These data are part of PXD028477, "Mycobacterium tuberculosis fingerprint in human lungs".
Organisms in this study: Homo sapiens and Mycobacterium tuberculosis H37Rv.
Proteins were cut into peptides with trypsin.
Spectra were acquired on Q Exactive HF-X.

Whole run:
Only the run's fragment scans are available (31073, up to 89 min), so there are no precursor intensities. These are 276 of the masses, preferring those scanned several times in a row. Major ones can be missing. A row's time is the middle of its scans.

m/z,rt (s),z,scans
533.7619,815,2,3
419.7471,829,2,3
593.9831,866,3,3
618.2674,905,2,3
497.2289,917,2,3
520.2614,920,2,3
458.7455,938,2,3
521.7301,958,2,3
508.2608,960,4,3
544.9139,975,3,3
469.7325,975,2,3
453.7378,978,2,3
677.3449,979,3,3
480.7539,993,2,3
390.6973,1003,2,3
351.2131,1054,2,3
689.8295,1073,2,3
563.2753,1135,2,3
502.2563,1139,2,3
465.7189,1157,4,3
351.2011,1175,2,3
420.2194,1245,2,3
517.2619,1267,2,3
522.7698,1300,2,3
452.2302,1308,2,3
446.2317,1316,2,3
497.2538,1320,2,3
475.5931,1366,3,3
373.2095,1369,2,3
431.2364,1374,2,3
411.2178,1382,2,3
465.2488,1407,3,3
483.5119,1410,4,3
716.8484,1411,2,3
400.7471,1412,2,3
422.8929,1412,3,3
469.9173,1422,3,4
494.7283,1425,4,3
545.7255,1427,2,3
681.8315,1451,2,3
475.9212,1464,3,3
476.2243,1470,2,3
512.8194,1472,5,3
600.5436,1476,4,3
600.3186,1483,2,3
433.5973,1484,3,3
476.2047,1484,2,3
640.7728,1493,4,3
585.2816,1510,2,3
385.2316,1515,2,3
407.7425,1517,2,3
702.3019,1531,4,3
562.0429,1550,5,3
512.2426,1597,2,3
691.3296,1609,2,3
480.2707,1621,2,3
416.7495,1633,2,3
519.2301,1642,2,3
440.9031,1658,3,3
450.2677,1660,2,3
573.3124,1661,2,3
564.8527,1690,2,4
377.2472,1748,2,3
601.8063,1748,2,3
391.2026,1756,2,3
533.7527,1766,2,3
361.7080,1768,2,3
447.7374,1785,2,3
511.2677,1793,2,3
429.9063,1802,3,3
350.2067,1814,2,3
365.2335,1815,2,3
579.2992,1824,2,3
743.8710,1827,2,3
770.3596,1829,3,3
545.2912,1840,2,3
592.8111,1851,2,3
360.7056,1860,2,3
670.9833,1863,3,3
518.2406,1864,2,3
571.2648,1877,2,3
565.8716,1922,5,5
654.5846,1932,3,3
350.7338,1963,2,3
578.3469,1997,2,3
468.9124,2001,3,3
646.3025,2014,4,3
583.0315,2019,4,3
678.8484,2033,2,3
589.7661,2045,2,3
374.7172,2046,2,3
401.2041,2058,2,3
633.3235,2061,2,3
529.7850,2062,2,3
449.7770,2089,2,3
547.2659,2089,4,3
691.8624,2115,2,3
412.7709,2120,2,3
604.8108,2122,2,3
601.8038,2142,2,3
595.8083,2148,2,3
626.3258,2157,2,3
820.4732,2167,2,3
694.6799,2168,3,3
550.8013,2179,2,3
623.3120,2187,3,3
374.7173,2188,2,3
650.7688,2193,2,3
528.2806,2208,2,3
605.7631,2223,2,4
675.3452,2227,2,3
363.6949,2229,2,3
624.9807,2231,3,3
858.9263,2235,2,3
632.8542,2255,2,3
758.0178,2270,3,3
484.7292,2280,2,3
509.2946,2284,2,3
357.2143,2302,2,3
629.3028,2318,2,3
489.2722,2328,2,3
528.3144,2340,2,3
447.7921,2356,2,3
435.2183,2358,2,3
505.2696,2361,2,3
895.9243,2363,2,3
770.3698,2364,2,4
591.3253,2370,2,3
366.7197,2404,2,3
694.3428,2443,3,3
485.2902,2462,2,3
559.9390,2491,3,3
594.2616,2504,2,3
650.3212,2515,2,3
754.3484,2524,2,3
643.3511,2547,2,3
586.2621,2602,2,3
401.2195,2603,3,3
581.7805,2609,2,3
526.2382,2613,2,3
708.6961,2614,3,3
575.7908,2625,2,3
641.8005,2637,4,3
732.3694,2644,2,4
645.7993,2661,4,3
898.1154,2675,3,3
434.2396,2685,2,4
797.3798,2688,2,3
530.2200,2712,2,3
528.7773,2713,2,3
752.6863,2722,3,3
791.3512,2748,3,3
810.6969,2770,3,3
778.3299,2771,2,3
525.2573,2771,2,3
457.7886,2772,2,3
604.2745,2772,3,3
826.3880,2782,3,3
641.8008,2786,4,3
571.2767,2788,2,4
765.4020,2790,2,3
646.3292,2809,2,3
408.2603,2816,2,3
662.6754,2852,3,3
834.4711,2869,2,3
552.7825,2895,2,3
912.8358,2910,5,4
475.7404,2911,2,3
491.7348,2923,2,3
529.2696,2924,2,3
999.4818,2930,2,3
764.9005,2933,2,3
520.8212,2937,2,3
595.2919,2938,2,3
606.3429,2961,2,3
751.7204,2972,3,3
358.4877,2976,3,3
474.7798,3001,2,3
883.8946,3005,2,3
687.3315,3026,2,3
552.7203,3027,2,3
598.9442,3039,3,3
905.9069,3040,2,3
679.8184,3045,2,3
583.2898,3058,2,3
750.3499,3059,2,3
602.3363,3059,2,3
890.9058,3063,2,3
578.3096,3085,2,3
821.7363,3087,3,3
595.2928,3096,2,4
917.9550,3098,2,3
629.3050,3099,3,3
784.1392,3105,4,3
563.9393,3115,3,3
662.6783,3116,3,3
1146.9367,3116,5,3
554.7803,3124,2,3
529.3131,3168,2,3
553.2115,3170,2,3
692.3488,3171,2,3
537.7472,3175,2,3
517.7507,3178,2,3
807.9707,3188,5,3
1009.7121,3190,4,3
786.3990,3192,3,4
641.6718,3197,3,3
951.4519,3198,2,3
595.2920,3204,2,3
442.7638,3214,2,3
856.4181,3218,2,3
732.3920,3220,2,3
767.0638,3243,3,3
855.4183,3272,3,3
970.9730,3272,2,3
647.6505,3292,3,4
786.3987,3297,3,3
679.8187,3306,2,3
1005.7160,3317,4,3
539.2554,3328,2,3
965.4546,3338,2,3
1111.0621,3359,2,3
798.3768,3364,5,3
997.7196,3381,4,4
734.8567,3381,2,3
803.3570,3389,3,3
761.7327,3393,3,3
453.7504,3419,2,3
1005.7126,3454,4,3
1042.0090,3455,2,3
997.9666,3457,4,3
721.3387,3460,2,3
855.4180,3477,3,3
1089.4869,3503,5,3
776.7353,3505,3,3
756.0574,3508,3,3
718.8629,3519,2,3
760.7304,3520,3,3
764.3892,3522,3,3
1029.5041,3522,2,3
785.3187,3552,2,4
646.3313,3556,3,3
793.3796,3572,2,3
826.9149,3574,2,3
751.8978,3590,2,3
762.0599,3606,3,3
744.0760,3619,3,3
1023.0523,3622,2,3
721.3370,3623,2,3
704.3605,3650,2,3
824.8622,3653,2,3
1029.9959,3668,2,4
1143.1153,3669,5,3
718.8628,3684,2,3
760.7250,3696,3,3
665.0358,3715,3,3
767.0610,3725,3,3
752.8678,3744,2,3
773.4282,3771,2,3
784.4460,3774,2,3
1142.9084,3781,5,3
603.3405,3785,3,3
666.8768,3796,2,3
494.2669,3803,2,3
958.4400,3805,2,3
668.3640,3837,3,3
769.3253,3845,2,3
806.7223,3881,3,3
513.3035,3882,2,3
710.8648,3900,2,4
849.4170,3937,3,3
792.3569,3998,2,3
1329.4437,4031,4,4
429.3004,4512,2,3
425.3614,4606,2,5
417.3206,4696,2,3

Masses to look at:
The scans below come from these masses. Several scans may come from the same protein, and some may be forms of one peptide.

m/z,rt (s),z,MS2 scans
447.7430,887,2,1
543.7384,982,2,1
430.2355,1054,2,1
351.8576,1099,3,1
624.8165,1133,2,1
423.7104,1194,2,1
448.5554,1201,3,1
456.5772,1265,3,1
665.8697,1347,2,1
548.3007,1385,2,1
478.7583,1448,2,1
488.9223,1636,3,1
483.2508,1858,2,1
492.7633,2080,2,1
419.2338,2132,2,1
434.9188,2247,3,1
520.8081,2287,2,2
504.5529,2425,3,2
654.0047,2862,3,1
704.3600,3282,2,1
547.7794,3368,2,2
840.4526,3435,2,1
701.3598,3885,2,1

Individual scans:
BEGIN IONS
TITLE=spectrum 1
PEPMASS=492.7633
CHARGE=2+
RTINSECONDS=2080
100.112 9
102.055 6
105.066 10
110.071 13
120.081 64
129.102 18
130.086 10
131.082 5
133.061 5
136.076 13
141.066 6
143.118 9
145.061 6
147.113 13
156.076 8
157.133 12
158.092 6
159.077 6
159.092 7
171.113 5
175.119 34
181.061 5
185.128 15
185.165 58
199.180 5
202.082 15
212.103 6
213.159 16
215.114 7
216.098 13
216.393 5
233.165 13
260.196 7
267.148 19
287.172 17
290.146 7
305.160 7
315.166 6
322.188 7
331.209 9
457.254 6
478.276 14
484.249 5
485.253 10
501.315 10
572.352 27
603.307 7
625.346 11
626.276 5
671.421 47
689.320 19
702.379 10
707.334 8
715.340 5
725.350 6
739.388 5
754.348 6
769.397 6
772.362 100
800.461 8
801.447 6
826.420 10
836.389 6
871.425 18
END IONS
Putative IDs:
#1 IVGTEYFR [near certain]
Protein: PUTATIVE FLAVOPROTEIN (ERS007679_00937, A0A655HV25, Mycobacterium tuberculosis)
Peak identities: immonium E 102.06; immonium F 120.08; internal GT-28 131.08; immonium Y 136.08; internal GT-18 141.07; y1-17 158.09; internal GT 159.08; y1 175.12; a2 185.17; b2 213.16; y2-17 305.16; y2 322.19; p-17(2+) 484.25; y3 485.25; y5 715.34; y6-18 754.35; y6 772.36; y7 871.43

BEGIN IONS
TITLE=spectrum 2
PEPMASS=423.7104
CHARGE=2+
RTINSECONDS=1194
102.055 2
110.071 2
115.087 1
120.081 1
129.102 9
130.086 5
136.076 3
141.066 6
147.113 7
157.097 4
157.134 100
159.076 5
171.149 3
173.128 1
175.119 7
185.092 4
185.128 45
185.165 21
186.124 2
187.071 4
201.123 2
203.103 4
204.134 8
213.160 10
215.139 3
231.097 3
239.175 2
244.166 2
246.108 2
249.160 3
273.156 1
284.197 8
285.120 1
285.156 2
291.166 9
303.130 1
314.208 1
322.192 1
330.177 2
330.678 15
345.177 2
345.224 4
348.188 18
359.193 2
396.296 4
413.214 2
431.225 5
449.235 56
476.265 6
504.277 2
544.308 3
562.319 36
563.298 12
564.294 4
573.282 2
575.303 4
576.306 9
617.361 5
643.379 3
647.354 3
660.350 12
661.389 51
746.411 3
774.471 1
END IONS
Putative IDs:
#1 ADPSMGIR [very likely]
Protein: Probable acyl-CoA dehydrogenase FadE24 (fadE24, P95187, Mycobacterium tuberculosis)
Peak identities: a2 159.08; y1 175.12; b2 187.07; y6(2+) 330.68; y3 345.22; y4 476.27; y5 563.30; y6 660.35
Probably co-isolated: AIVITGSGK/2 at m/z 423.26, with y1 147.11; b2 185.13; y2 204.13; b3 284.20; y3 291.17; y4 348.19; y5 449.24; y6 562.32; y7 661.39; y8 774.47

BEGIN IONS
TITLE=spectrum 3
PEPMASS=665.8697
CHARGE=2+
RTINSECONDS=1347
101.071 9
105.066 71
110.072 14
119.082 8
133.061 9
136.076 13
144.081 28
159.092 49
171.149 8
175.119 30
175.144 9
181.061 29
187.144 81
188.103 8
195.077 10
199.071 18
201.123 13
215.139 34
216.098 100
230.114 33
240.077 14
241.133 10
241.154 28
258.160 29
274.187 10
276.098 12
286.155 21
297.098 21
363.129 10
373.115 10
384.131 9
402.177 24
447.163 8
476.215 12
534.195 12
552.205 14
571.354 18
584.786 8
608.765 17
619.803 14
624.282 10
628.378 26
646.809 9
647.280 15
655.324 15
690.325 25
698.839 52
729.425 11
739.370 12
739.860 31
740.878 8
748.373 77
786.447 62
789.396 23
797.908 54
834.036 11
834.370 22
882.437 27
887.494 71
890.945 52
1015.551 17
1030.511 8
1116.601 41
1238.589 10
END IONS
Putative IDs:
#1 TITQTGTGPTVVR [near certain]
Protein: PUTATIVE FLAVOPROTEIN (ERS007679_00937, A0A655HV25, Mycobacterium tuberculosis)
Peak identities: immonium Q 101.07; y1 175.12; a2 187.14; b2 215.14; internal GTG 216.10; y2 274.19; y5 571.35; y6 628.38; y7 729.43; y8 786.45; y9 887.49; y10 1015.55; y11 1116.60

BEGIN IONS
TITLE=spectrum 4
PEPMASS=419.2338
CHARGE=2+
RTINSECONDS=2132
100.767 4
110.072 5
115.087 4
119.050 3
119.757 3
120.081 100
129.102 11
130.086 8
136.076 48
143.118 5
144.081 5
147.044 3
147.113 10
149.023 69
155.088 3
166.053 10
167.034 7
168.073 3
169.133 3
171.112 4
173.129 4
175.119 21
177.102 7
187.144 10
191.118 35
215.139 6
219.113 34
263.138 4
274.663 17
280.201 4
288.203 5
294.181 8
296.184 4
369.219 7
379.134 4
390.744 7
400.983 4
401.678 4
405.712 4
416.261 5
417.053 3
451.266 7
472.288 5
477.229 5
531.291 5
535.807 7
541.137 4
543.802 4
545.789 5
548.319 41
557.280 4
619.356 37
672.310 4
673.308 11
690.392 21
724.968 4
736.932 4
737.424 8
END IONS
Putative IDs:
#1 FAAPYLR [near certain]
Protein: PUTATIVE FLAVOPROTEIN (ERS007679_00937, A0A655HV25, Mycobacterium tuberculosis)
Peak identities: immonium F 120.08; immonium Y 136.08; y1 175.12; a2 191.12; b2 219.11; y4(2+) 274.66; y2 288.20; y3 451.27; y4-17 531.29; y4 548.32; y5 619.36; y6 690.39

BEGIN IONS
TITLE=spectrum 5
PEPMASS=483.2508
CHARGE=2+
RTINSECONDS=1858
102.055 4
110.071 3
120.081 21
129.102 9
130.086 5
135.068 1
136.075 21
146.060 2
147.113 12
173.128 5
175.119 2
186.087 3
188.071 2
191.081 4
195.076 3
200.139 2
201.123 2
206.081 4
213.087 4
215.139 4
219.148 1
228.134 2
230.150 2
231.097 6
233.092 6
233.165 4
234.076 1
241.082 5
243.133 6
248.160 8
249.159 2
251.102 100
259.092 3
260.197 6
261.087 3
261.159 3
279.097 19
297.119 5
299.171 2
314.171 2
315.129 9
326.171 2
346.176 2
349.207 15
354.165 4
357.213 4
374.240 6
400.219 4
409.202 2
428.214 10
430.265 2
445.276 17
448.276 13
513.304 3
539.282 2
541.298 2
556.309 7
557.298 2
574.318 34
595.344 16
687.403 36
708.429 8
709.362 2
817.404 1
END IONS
Putative IDs:
#1 DYIEANLK [near certain]
Protein: Small ribosomal subunit protein uS13 (rpsM, P9WH61, Mycobacterium tuberculosis)
Peak identities: immonium E 102.06; y1-18 129.10; y1-17 130.09; immonium Y 136.08; y1 147.11; internal AN 186.09; internal NL-28 200.14; internal IE-28 215.14; internal NL 228.13; internal IE 243.13; a2 251.10; y2 260.20; b2-18 261.09; b2 279.10; internal EAN-18 297.12; internal ANL 299.17; internal IEA 314.17; internal EAN 315.13; y3-17 357.21; y3 374.24; internal IEAN 428.21; y4 445.28; y5-18 556.31; y5-17 557.30; y5 574.32; y6 687.40
Probably co-isolated: EELFVTTK/2 at m/z 483.76, with y2 248.16; b2 259.09; y3 349.21; y4 448.28; y5 595.34; y6 708.43

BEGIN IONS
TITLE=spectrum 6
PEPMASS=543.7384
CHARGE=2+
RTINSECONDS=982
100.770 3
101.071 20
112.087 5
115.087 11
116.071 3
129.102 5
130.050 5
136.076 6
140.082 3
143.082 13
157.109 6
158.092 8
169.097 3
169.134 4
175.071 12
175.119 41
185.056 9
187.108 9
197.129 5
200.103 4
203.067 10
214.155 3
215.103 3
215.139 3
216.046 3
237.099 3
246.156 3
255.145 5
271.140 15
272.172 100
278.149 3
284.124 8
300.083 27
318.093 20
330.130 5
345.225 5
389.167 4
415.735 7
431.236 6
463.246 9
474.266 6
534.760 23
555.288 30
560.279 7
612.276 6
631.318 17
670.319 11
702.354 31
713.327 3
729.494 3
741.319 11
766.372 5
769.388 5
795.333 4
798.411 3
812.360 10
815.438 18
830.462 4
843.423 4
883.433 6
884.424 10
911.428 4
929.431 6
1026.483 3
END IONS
Putative IDs:
#1 DSDVDPADPR [near certain]
Protein: Carboxylic ester hydrolase LipN (lipN, P95125, Mycobacterium tuberculosis)
Peak identities: immonium R-17 112.09; y1-18 157.11; y1-17 158.09; internal PA 169.10; a2 175.07; y1 175.12; b2-18 185.06; internal DV-28 187.11; b2 203.07; internal DV 215.10; y2-17 255.15; y2 272.17; y5(2+) 278.15; internal DPA 284.12; b3-18 300.08; b3 318.09; internal DVD 330.13; y5 555.29; y6 670.32; y7 769.39; y8 884.42
Probably co-isolated: RYYEEAVR/2 at m/z 543.27, with y3 345.23; y4 474.27; b4 612.28; b5 741.32; y6 766.37; b6 812.36; b7 911.43

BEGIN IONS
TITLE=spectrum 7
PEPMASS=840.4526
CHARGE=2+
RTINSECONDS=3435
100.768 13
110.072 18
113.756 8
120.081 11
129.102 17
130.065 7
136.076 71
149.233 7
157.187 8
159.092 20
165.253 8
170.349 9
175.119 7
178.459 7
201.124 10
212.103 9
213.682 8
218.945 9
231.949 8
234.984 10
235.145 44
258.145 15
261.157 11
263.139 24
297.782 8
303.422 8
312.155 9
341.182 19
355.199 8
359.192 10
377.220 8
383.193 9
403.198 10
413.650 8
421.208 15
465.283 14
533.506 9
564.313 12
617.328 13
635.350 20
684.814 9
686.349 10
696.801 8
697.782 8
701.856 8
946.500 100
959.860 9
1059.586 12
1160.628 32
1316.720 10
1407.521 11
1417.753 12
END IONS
Putative IDs:
#1 YVTGVTLPVDAGFVNK [near certain]
Protein: Uncharacterized oxidoreductase Rv2750 (Rv2750, P9WGS5, Mycobacterium tuberculosis)
Peak identities: immonium F 120.08; y1-18 129.10; immonium Y 136.08; internal VT 201.12; a2 235.15; internal VTG 258.15; y2 261.16; b2 263.14; internal PVD 312.16; internal TGVT 359.19; internal PVDA 383.19; b4-18 403.20; b4 421.21; y5 564.31; y6 635.35; y9 946.50; y10 1059.59; y11 1160.63; y13 1316.72

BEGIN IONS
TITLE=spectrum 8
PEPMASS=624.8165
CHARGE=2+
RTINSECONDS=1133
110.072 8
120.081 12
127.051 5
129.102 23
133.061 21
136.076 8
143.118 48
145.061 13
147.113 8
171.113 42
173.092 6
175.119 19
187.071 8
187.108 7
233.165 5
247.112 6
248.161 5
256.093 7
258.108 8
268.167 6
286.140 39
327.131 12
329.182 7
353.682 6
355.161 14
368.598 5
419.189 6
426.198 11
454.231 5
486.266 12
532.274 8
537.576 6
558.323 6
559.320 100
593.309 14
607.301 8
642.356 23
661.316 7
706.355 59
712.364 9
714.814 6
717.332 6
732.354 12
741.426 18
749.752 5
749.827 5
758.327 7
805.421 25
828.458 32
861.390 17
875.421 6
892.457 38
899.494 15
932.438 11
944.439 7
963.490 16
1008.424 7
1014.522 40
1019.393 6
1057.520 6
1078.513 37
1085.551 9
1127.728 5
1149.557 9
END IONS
Putative IDs:
#1 VADASVM[Oxidation]PSTVR [near certain]
Protein: Uncharacterized GMC-type oxidoreductase Rv1279 (Rv1279, P9WMV5, Mycobacterium tuberculosis)
Peak identities: a2 143.12; b2 171.11; y1 175.12; internal AD 187.07; internal SV 187.11; internal VM[Oxidation] 247.11; internal ADA 258.11; b3 286.14; y6(2+) 353.68; b5-18 426.20; y5 559.32; y6-64 642.36; y6 706.36; y7-64 741.43; y7 805.42; y8-64 828.46; y8-17 875.42; y8 892.46; y9-64 899.49; y9 963.49; y10-64 1014.52; y10 1078.51; y11 1149.56

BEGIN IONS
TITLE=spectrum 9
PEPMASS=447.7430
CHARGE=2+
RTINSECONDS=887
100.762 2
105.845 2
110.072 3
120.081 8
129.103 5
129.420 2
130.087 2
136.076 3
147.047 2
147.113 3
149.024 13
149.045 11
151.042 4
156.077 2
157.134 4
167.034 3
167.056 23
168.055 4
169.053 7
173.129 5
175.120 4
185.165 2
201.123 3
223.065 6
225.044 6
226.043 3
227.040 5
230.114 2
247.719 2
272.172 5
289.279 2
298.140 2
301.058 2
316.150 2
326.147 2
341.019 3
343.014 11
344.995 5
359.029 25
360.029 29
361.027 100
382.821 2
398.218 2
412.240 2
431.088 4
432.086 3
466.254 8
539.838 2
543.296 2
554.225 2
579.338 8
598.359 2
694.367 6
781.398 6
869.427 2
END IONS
Putative IDs:
#1 LSDLGHPR [very likely]
Protein: Probable antibiotic-resistance protein (Rv2303c, Q50662, Mycobacterium tuberculosis)
Peak identities: immonium H 110.07; a2 173.13; y1 175.12; b2 201.12; y2 272.17; b3-18 298.14; b3 316.15; y4 466.25; y5 579.34; y6 694.37; y7 781.40

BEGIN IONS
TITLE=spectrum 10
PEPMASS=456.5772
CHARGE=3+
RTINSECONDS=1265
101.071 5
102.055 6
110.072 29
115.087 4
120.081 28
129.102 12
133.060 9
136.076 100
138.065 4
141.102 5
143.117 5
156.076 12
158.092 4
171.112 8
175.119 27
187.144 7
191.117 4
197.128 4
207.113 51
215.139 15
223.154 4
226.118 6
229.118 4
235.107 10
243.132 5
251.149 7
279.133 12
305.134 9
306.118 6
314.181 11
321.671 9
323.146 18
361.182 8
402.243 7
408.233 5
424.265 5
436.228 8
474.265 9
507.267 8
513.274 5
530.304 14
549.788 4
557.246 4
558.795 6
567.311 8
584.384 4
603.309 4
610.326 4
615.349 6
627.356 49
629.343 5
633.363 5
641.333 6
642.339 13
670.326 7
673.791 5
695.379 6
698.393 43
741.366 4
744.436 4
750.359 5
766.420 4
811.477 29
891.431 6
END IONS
Putative IDs:
#1 AYANHLAPQNIR [near certain]
Protein: Uncharacterized oxidoreductase Rv2750 (Rv2750, P9WGS5, Mycobacterium tuberculosis)
Peak identities: immonium Q 101.07; immonium H 110.07; immonium Y 136.08; y1-17 158.09; y1 175.12; a2 207.11; internal HL-28 223.15; internal PQ 226.12; b2 235.11; internal HL 251.15; y5(2+) 314.18; internal ANH 323.15; y3 402.24; internal ANHL 436.23; y4-17 513.27; y4 530.30; b5 557.25; y10-17(2+) 558.80; y10(2+) 567.31; y5-17 610.33; y5 627.36; a6 642.34; b6 670.33; y6 698.39; b7 741.37; y7 811.48

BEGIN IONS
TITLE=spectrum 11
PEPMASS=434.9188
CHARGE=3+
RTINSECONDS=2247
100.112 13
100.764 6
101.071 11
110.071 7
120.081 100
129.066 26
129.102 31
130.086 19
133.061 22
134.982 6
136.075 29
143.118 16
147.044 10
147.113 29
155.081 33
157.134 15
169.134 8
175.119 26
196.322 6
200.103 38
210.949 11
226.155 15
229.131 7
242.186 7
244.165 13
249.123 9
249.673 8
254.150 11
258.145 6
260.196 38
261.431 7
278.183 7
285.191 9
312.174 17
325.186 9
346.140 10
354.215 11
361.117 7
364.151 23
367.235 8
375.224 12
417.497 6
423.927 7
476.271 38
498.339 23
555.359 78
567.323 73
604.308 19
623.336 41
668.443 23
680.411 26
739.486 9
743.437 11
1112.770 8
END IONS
Putative IDs:
#1 KPQVGGIFTDLK [near certain]
Protein: Probable arabinosyltransferase A (embA, P9WNL9, Mycobacterium tuberculosis)
Peak identities: immonium Q 101.07; immonium F 120.08; y1-18 129.10; y1-17 130.09; y1 147.11; b2 226.16; y2-18 242.19; y2 260.20; y5(2+) 312.17; internal PQV 325.19; internal FTD-18 346.14; b3 354.22; internal FTD 364.15; y3 375.22; y4 476.27; b6 567.32; y5 623.34; b7 680.41
Probably co-isolated: AGALGPLIR/2 at m/z 434.27, with b2 129.07; y1 175.12; b3 200.10; y4 498.34; y5 555.36; y6 668.44; y7 739.49

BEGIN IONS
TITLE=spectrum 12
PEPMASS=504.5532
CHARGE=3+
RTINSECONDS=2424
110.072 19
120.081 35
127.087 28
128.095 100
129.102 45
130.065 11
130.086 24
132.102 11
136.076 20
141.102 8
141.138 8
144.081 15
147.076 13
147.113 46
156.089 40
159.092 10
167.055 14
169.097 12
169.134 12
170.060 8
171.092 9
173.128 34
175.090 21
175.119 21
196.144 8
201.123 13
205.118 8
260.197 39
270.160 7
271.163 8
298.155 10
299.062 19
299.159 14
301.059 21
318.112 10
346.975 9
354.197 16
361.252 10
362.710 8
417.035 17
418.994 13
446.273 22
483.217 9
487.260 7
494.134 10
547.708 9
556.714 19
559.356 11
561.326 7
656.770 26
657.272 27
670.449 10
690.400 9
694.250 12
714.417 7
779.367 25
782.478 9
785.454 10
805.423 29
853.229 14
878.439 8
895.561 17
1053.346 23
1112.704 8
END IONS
Putative IDs: no reliable match

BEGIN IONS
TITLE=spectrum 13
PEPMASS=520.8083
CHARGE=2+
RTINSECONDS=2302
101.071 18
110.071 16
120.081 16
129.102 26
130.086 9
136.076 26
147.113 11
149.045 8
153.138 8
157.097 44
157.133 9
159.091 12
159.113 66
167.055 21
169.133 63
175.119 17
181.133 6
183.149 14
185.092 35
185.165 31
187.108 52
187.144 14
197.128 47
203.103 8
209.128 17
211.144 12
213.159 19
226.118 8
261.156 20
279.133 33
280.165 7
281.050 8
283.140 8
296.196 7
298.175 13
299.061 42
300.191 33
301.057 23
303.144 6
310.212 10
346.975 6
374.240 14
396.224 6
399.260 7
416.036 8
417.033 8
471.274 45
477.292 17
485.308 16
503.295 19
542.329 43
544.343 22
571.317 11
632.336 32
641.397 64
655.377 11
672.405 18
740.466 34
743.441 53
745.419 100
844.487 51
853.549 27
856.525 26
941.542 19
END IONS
Putative IDs:
#1 VPVLESLQR [near certain]
Protein: Probable arabinosyltransferase A (embA, P9WNL9, Mycobacterium tuberculosis)
Peak identities: immonium Q 101.07; a2 169.13; y1 175.12; b2 197.13; b3 296.20; internal PVL 310.21; y8(2+) 471.27; y4 503.30; y5 632.34; y6 745.42; y7 844.49; y8 941.54
Probably co-isolated: SVIVVGPQLK/2 at m/z 520.33, with y1 147.11; b2 187.11; b3 300.19; b4 399.26; y4 485.31; y5 542.33; y6 641.40; y7 740.47; y8 853.55

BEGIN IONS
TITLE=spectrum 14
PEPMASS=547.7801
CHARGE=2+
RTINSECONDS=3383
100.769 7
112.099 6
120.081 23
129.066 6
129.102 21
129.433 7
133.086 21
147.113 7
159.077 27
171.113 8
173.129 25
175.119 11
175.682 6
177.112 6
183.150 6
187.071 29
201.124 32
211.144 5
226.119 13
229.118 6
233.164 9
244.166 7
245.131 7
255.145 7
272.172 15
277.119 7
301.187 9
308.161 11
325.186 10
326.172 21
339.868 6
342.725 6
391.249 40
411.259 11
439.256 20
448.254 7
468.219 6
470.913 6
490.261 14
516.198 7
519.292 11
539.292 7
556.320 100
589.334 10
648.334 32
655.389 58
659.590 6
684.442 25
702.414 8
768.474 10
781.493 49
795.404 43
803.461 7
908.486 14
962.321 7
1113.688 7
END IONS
Putative IDs:
#1 DALFEAFGPK [near certain]
Protein: Protein translocase subunit SecF (secF, P9WGN9, Mycobacterium tuberculosis)
Peak identities: immonium F 120.08; y1-18 129.10; y1 147.11; a2 159.08; b2 187.07; y2 244.17; y3 301.19; y4 448.25; y9(2+) 490.26; y5 519.29; y6 648.33; y7 795.40; y8 908.49

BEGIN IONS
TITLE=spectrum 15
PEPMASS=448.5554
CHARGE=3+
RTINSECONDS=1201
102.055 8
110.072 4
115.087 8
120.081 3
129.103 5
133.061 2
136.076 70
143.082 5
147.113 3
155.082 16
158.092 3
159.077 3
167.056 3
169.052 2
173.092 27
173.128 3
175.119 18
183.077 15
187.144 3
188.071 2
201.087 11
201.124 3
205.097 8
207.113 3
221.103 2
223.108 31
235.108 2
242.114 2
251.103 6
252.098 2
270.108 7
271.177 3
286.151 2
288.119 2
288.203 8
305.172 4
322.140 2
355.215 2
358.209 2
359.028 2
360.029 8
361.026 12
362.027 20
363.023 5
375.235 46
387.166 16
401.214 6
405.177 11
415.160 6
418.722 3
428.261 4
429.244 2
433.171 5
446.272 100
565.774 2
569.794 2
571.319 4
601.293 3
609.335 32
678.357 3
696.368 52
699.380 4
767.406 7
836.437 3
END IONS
Putative IDs:
#1 AAAFM[Oxidation]HQGLPER [very likely]
Protein: Probable conserved transmembrane protein (Rv3843c, P96235, Mycobacterium tuberculosis)
Peak identities: immonium E 102.06; immonium H 110.07; a2 115.09; immonium F 120.08; b2 143.08; y1-17 158.09; y1 175.12; y2-18 286.15; y3 401.21; y7(2+) 418.72; y9(2+) 565.77; y5 571.32; y10(2+) 601.29; y6 699.38; y7 836.44
Probably co-isolated: EASYASLR/2 at m/z 448.73, with b2 201.09; b3 288.12; y2 288.20; y3 375.24; y4 446.27; y5 609.34; y6 696.37; y7 767.41

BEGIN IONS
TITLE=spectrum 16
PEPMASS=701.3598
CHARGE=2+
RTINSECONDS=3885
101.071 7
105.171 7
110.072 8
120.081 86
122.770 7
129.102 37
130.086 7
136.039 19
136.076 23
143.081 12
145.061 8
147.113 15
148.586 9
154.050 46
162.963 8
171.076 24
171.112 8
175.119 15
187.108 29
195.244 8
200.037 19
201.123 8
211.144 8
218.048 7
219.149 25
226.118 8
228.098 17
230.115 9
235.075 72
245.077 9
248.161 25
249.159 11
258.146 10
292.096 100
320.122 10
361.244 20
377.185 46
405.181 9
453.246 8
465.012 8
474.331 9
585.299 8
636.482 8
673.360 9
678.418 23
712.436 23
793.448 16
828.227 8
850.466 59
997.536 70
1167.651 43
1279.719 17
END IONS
Putative IDs:
#1 SM[Oxidation]GLFGN[Deamidated]GFLLTK [near certain]
Protein: Carboxylic ester hydrolase LipN (lipN, P95125, Mycobacterium tuberculosis)
Peak identities: immonium F 120.08; y1-18 129.10; y1-17 130.09; y1 147.11; b2-64 171.08; internal GL 171.11; b3-64 228.10; b2 235.08; y2 248.16; b3 292.10; internal FGN[Deamidated] 320.12; y3 361.24; a4 377.19; b4 405.18; y4 474.33; y6 678.42; y7 793.45; y8 850.47; y9 997.54; y11 1167.65

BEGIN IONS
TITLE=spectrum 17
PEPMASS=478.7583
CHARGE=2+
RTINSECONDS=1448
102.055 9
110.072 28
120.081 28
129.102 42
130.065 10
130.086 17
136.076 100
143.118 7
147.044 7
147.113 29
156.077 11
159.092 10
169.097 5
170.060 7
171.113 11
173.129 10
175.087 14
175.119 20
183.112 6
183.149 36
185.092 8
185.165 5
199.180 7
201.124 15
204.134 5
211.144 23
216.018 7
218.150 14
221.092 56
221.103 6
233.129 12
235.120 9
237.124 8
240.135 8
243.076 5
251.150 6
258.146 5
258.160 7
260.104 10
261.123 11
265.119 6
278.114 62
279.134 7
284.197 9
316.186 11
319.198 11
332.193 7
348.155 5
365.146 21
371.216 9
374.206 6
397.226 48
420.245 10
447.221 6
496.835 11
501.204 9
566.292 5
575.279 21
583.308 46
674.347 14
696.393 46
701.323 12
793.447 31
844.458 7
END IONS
Putative IDs:
#1 YPLYTTAK [near certain]
Protein: Probable arabinosyltransferase A (embA, P9WNL9, Mycobacterium tuberculosis)
Peak identities: y1-18 129.10; y1-17 130.09; immonium Y 136.08; y1 147.11; y2-17 201.12; y2 218.15; a2 233.13; b2 261.12; y3 319.20; b3 374.21; y7(2+) 397.23; y4 420.25; y5 583.31; y6 696.39; y7 793.45

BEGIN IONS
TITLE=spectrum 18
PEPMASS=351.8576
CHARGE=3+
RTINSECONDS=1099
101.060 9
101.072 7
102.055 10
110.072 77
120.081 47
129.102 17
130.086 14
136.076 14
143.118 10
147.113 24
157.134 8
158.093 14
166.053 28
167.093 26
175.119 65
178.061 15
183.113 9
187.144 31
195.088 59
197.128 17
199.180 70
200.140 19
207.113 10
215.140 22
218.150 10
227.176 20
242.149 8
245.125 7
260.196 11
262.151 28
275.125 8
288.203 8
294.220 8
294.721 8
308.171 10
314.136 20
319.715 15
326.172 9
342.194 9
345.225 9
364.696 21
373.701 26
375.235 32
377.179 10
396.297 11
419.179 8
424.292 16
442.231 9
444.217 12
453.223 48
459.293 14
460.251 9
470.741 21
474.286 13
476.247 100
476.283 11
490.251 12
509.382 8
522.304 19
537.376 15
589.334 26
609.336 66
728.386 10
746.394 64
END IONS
Putative IDs:
#1 LGHHSFLSR [near certain]
Protein: Protein translocase subunit SecF (secF, P9WGN9, Mycobacterium tuberculosis)
Peak identities: immonium H 110.07; immonium F 120.08; a2 143.12; y1-17 158.09; y1 175.12; y2-17 245.13; y2 262.15; b3 308.17; y6-18(2+) 364.70; y6(2+) 373.70; y3 375.24; internal GHHS 419.18; y7(2+) 442.23; y8(2+) 470.74; y4 522.30; y5 609.34; y6-18 728.39; y6 746.39

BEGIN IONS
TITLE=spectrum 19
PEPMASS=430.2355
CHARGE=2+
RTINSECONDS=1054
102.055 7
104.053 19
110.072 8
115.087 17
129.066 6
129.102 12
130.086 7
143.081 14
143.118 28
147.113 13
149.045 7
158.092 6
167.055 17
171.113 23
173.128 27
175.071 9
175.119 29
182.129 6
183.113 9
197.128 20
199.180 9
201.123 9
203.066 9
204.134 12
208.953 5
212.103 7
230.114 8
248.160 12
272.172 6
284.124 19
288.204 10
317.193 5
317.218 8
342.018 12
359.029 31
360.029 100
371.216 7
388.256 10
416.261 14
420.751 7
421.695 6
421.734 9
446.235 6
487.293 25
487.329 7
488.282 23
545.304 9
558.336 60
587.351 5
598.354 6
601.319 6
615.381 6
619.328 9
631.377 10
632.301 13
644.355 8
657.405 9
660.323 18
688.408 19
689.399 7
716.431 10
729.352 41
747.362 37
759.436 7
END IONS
Putative IDs:
#1 DSVAAVAAR [near certain]
Protein: Probable arabinosyltransferase A (embA, P9WNL9, Mycobacterium tuberculosis)
Peak identities: y1-17 158.09; a2 175.07; y1 175.12; b2 203.07; b3-18 284.12; y3 317.19; y4 416.26; y6 558.34; y7 657.41

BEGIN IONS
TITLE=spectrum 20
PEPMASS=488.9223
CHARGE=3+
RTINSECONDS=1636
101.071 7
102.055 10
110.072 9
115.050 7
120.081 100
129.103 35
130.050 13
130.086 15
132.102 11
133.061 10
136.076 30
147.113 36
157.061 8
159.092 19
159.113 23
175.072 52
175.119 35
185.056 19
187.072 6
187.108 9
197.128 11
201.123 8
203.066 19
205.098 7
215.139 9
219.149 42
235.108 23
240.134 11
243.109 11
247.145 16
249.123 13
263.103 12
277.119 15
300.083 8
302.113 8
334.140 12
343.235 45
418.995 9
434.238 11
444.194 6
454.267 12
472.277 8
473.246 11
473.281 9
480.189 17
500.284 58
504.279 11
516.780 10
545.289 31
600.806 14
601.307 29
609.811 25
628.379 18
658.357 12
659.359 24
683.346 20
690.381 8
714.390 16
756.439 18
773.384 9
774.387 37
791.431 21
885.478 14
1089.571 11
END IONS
Putative IDs:
#1 VFEGFEQKPVER [near certain]
Protein: Probable conserved transmembrane protein (Rv3843c, P96235, Mycobacterium tuberculosis)
Peak identities: immonium Q 101.07; immonium E 102.06; immonium F 120.08; y1 175.12; a2 219.15; b2 247.15; internal FEG 334.14; y7-18(2+) 434.24; internal KPVE 454.27; y4 500.28; y8(2+) 516.78; y9(2+) 545.29; y10-18(2+) 600.81; y10(2+) 609.81; y5 628.38; y11(2+) 683.35; y6 756.44; y7 885.48; y9 1089.57

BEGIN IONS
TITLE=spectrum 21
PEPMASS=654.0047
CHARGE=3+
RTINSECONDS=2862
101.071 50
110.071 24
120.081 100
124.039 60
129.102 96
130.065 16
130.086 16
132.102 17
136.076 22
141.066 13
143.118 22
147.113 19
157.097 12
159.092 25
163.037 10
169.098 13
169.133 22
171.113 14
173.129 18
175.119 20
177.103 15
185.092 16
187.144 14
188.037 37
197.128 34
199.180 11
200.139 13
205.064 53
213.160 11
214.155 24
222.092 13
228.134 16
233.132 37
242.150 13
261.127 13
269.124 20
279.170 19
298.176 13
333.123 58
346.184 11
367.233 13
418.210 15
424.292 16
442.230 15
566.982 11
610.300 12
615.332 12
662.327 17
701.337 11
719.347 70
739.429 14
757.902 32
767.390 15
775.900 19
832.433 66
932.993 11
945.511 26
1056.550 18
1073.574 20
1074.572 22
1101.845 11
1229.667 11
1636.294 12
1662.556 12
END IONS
Putative IDs:
#1 GM[Oxidation]QIGLDGVQLLGGHGYTK [toss-up]
#2 GM[Oxidation]QLGLDGVQLLGGHGYTK [toss-up]
Protein: Probable acyl-CoA dehydrogenase FadE24 (fadE24, P95187, Mycobacterium tuberculosis)
Peak identities, assuming the first: immonium Q 101.07; immonium H 110.07; y1-18 129.10; y1-17 130.09; immonium Y 136.08; b2-64 141.07; y1 147.11; b2 205.06; internal LGG 228.13; b3-64 269.12; b3 333.12; y12(2+) 615.33; y6 662.33; y7-18 701.34; y7 719.35; y15(2+) 757.90; y8 832.43; y9 945.51; y10-17 1056.55; y10 1073.57; y10 M+1 1074.57; y12 1229.67

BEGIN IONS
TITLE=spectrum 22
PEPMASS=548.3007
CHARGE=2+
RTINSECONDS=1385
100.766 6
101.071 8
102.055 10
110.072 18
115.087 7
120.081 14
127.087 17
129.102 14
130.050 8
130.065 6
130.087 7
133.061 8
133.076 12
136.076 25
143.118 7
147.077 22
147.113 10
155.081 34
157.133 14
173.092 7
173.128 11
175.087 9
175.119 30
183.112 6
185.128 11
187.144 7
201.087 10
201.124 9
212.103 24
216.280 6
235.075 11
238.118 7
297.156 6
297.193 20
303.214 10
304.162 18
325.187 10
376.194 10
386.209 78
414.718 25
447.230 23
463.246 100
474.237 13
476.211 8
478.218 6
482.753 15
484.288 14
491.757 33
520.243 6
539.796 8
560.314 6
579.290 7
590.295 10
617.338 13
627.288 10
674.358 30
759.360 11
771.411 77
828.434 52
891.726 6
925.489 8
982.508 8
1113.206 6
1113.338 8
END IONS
Putative IDs:
#1 LGPGPGGLASNR [near certain]
Protein: Probable arabinosyltransferase A (embA, P9WNL9, Mycobacterium tuberculosis)
Peak identities: internal GP-28 127.09; a2 143.12; internal GP 155.08; internal LA-28 157.13; y1 175.12; internal LA 185.13; internal GPG 212.10; a4 297.19; b4 325.19; y3 376.19; y8(2+) 386.21; y9(2+) 414.72; y4 447.23; y10(2+) 463.25; y11-18(2+) 482.75; y11(2+) 491.76; y5 560.31; y6 617.34; y7 674.36; y8 771.41; y9 828.43; y10 925.49; y11 982.51

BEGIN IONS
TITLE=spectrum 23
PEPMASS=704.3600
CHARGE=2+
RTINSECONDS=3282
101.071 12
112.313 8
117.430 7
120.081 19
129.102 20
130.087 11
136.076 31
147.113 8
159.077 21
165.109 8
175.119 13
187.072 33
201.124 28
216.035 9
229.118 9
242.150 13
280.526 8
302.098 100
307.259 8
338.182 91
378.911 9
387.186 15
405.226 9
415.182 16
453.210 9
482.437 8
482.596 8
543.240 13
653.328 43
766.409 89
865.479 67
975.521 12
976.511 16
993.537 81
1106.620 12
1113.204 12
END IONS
Putative IDs:
#1 DADIQVLSIDYR [near certain]
Protein: Carboxylic ester hydrolase LipN (lipN, P95125, Mycobacterium tuberculosis)
Peak identities: immonium Q 101.07; immonium Y 136.08; a2 159.08; y1 175.12; b2 187.07; internal LS 201.12; internal DI 229.12; internal IQ 242.15; b3 302.10; y2 338.18; a4 387.19; b4 415.18; y3 453.21; b5 543.24; y5 653.33; y6 766.41; y7 865.48; y8-18 975.52; y8-17 976.51; y8 993.54; y9 1106.62

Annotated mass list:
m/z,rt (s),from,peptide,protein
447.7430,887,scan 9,LSDLGHPR,Probable antibiotic-resistance protein (Q50662)
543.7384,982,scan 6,DSDVDPADPR,lipN
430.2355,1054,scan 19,DSVAAVAAR,embA
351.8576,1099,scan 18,LGHHSFLSR,secF
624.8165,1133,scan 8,VADASVM[Oxidation]PSTVR,Rv1279
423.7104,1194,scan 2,ADPSMGIR,fadE24
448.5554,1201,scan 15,AAAFM[Oxidation]HQGLPER,Probable conserved transmembrane protein (P96235)
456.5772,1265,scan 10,AYANHLAPQNIR,Rv2750
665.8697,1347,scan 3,TITQTGTGPTVVR,PUTATIVE FLAVOPROTEIN (A0A655HV25)
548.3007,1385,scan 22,LGPGPGGLASNR,embA
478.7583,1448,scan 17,YPLYTTAK,embA
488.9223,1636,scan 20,VFEGFEQKPVER,Probable conserved transmembrane protein (P96235)
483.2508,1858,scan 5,DYIEANLK,rpsM
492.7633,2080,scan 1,IVGTEYFR,PUTATIVE FLAVOPROTEIN (A0A655HV25)
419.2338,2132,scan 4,FAAPYLR,PUTATIVE FLAVOPROTEIN (A0A655HV25)
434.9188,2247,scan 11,KPQVGGIFTDLK,embA
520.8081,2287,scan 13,VPVLESLQR,embA
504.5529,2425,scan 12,unlabelled,-
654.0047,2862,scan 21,GM[Oxidation]QIGLDGVQLLGGHGYTK (I or L uncertain),fadE24
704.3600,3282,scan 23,DADIQVLSIDYR,lipN
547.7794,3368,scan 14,DALFEAFGPK,secF
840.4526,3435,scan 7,YVTGVTLPVDAGFVNK,Rv2750
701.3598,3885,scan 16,SM[Oxidation]GLFGN[Deamidated]GFLLTK,lipN

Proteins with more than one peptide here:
- Scans 1, 3 and 4: 3 peptides of PUTATIVE FLAVOPROTEIN (ERS007679_00937, A0A655HV25, Mycobacterium tuberculosis). These scans cover residues 60-67, 300-312 and 383-389 of its 529 residues.
- Scans 2 and 21: 2 peptides of Probable acyl-CoA dehydrogenase FadE24 (fadE24, P95187, Mycobacterium tuberculosis). These scans cover residues 298-305 and 427-445 of its 468 residues.
- Scans 6, 16 and 23: 3 peptides of Carboxylic ester hydrolase LipN (lipN, P95125, Mycobacterium tuberculosis). These scans cover residues 163-174, 259-271 and 284-293 of its 376 residues.
- Scans 7 and 10: 2 peptides of Uncharacterized oxidoreductase Rv2750 (Rv2750, P9WGS5, Mycobacterium tuberculosis). These scans cover residues 183-194 and 256-271 of its 272 residues.
- Scans 11, 13, 17, 19 and 22: 5 peptides of Probable arabinosyltransferase A (embA, P9WNL9, Mycobacterium tuberculosis). These scans cover residues 120-128, 167-178, 347-358, 713-720 and 961-969 of its 1094 residues.
- Scans 14 and 18: 2 peptides of Protein translocase subunit SecF (secF, P9WGN9, Mycobacterium tuberculosis). These scans cover residues 42-50 and 154-163 of its 442 residues.
- Scans 15 and 20: 2 peptides of Probable conserved transmembrane protein (Rv3843c, P96235, Mycobacterium tuberculosis). These scans cover residues 195-206 and 300-311 of its 342 residues.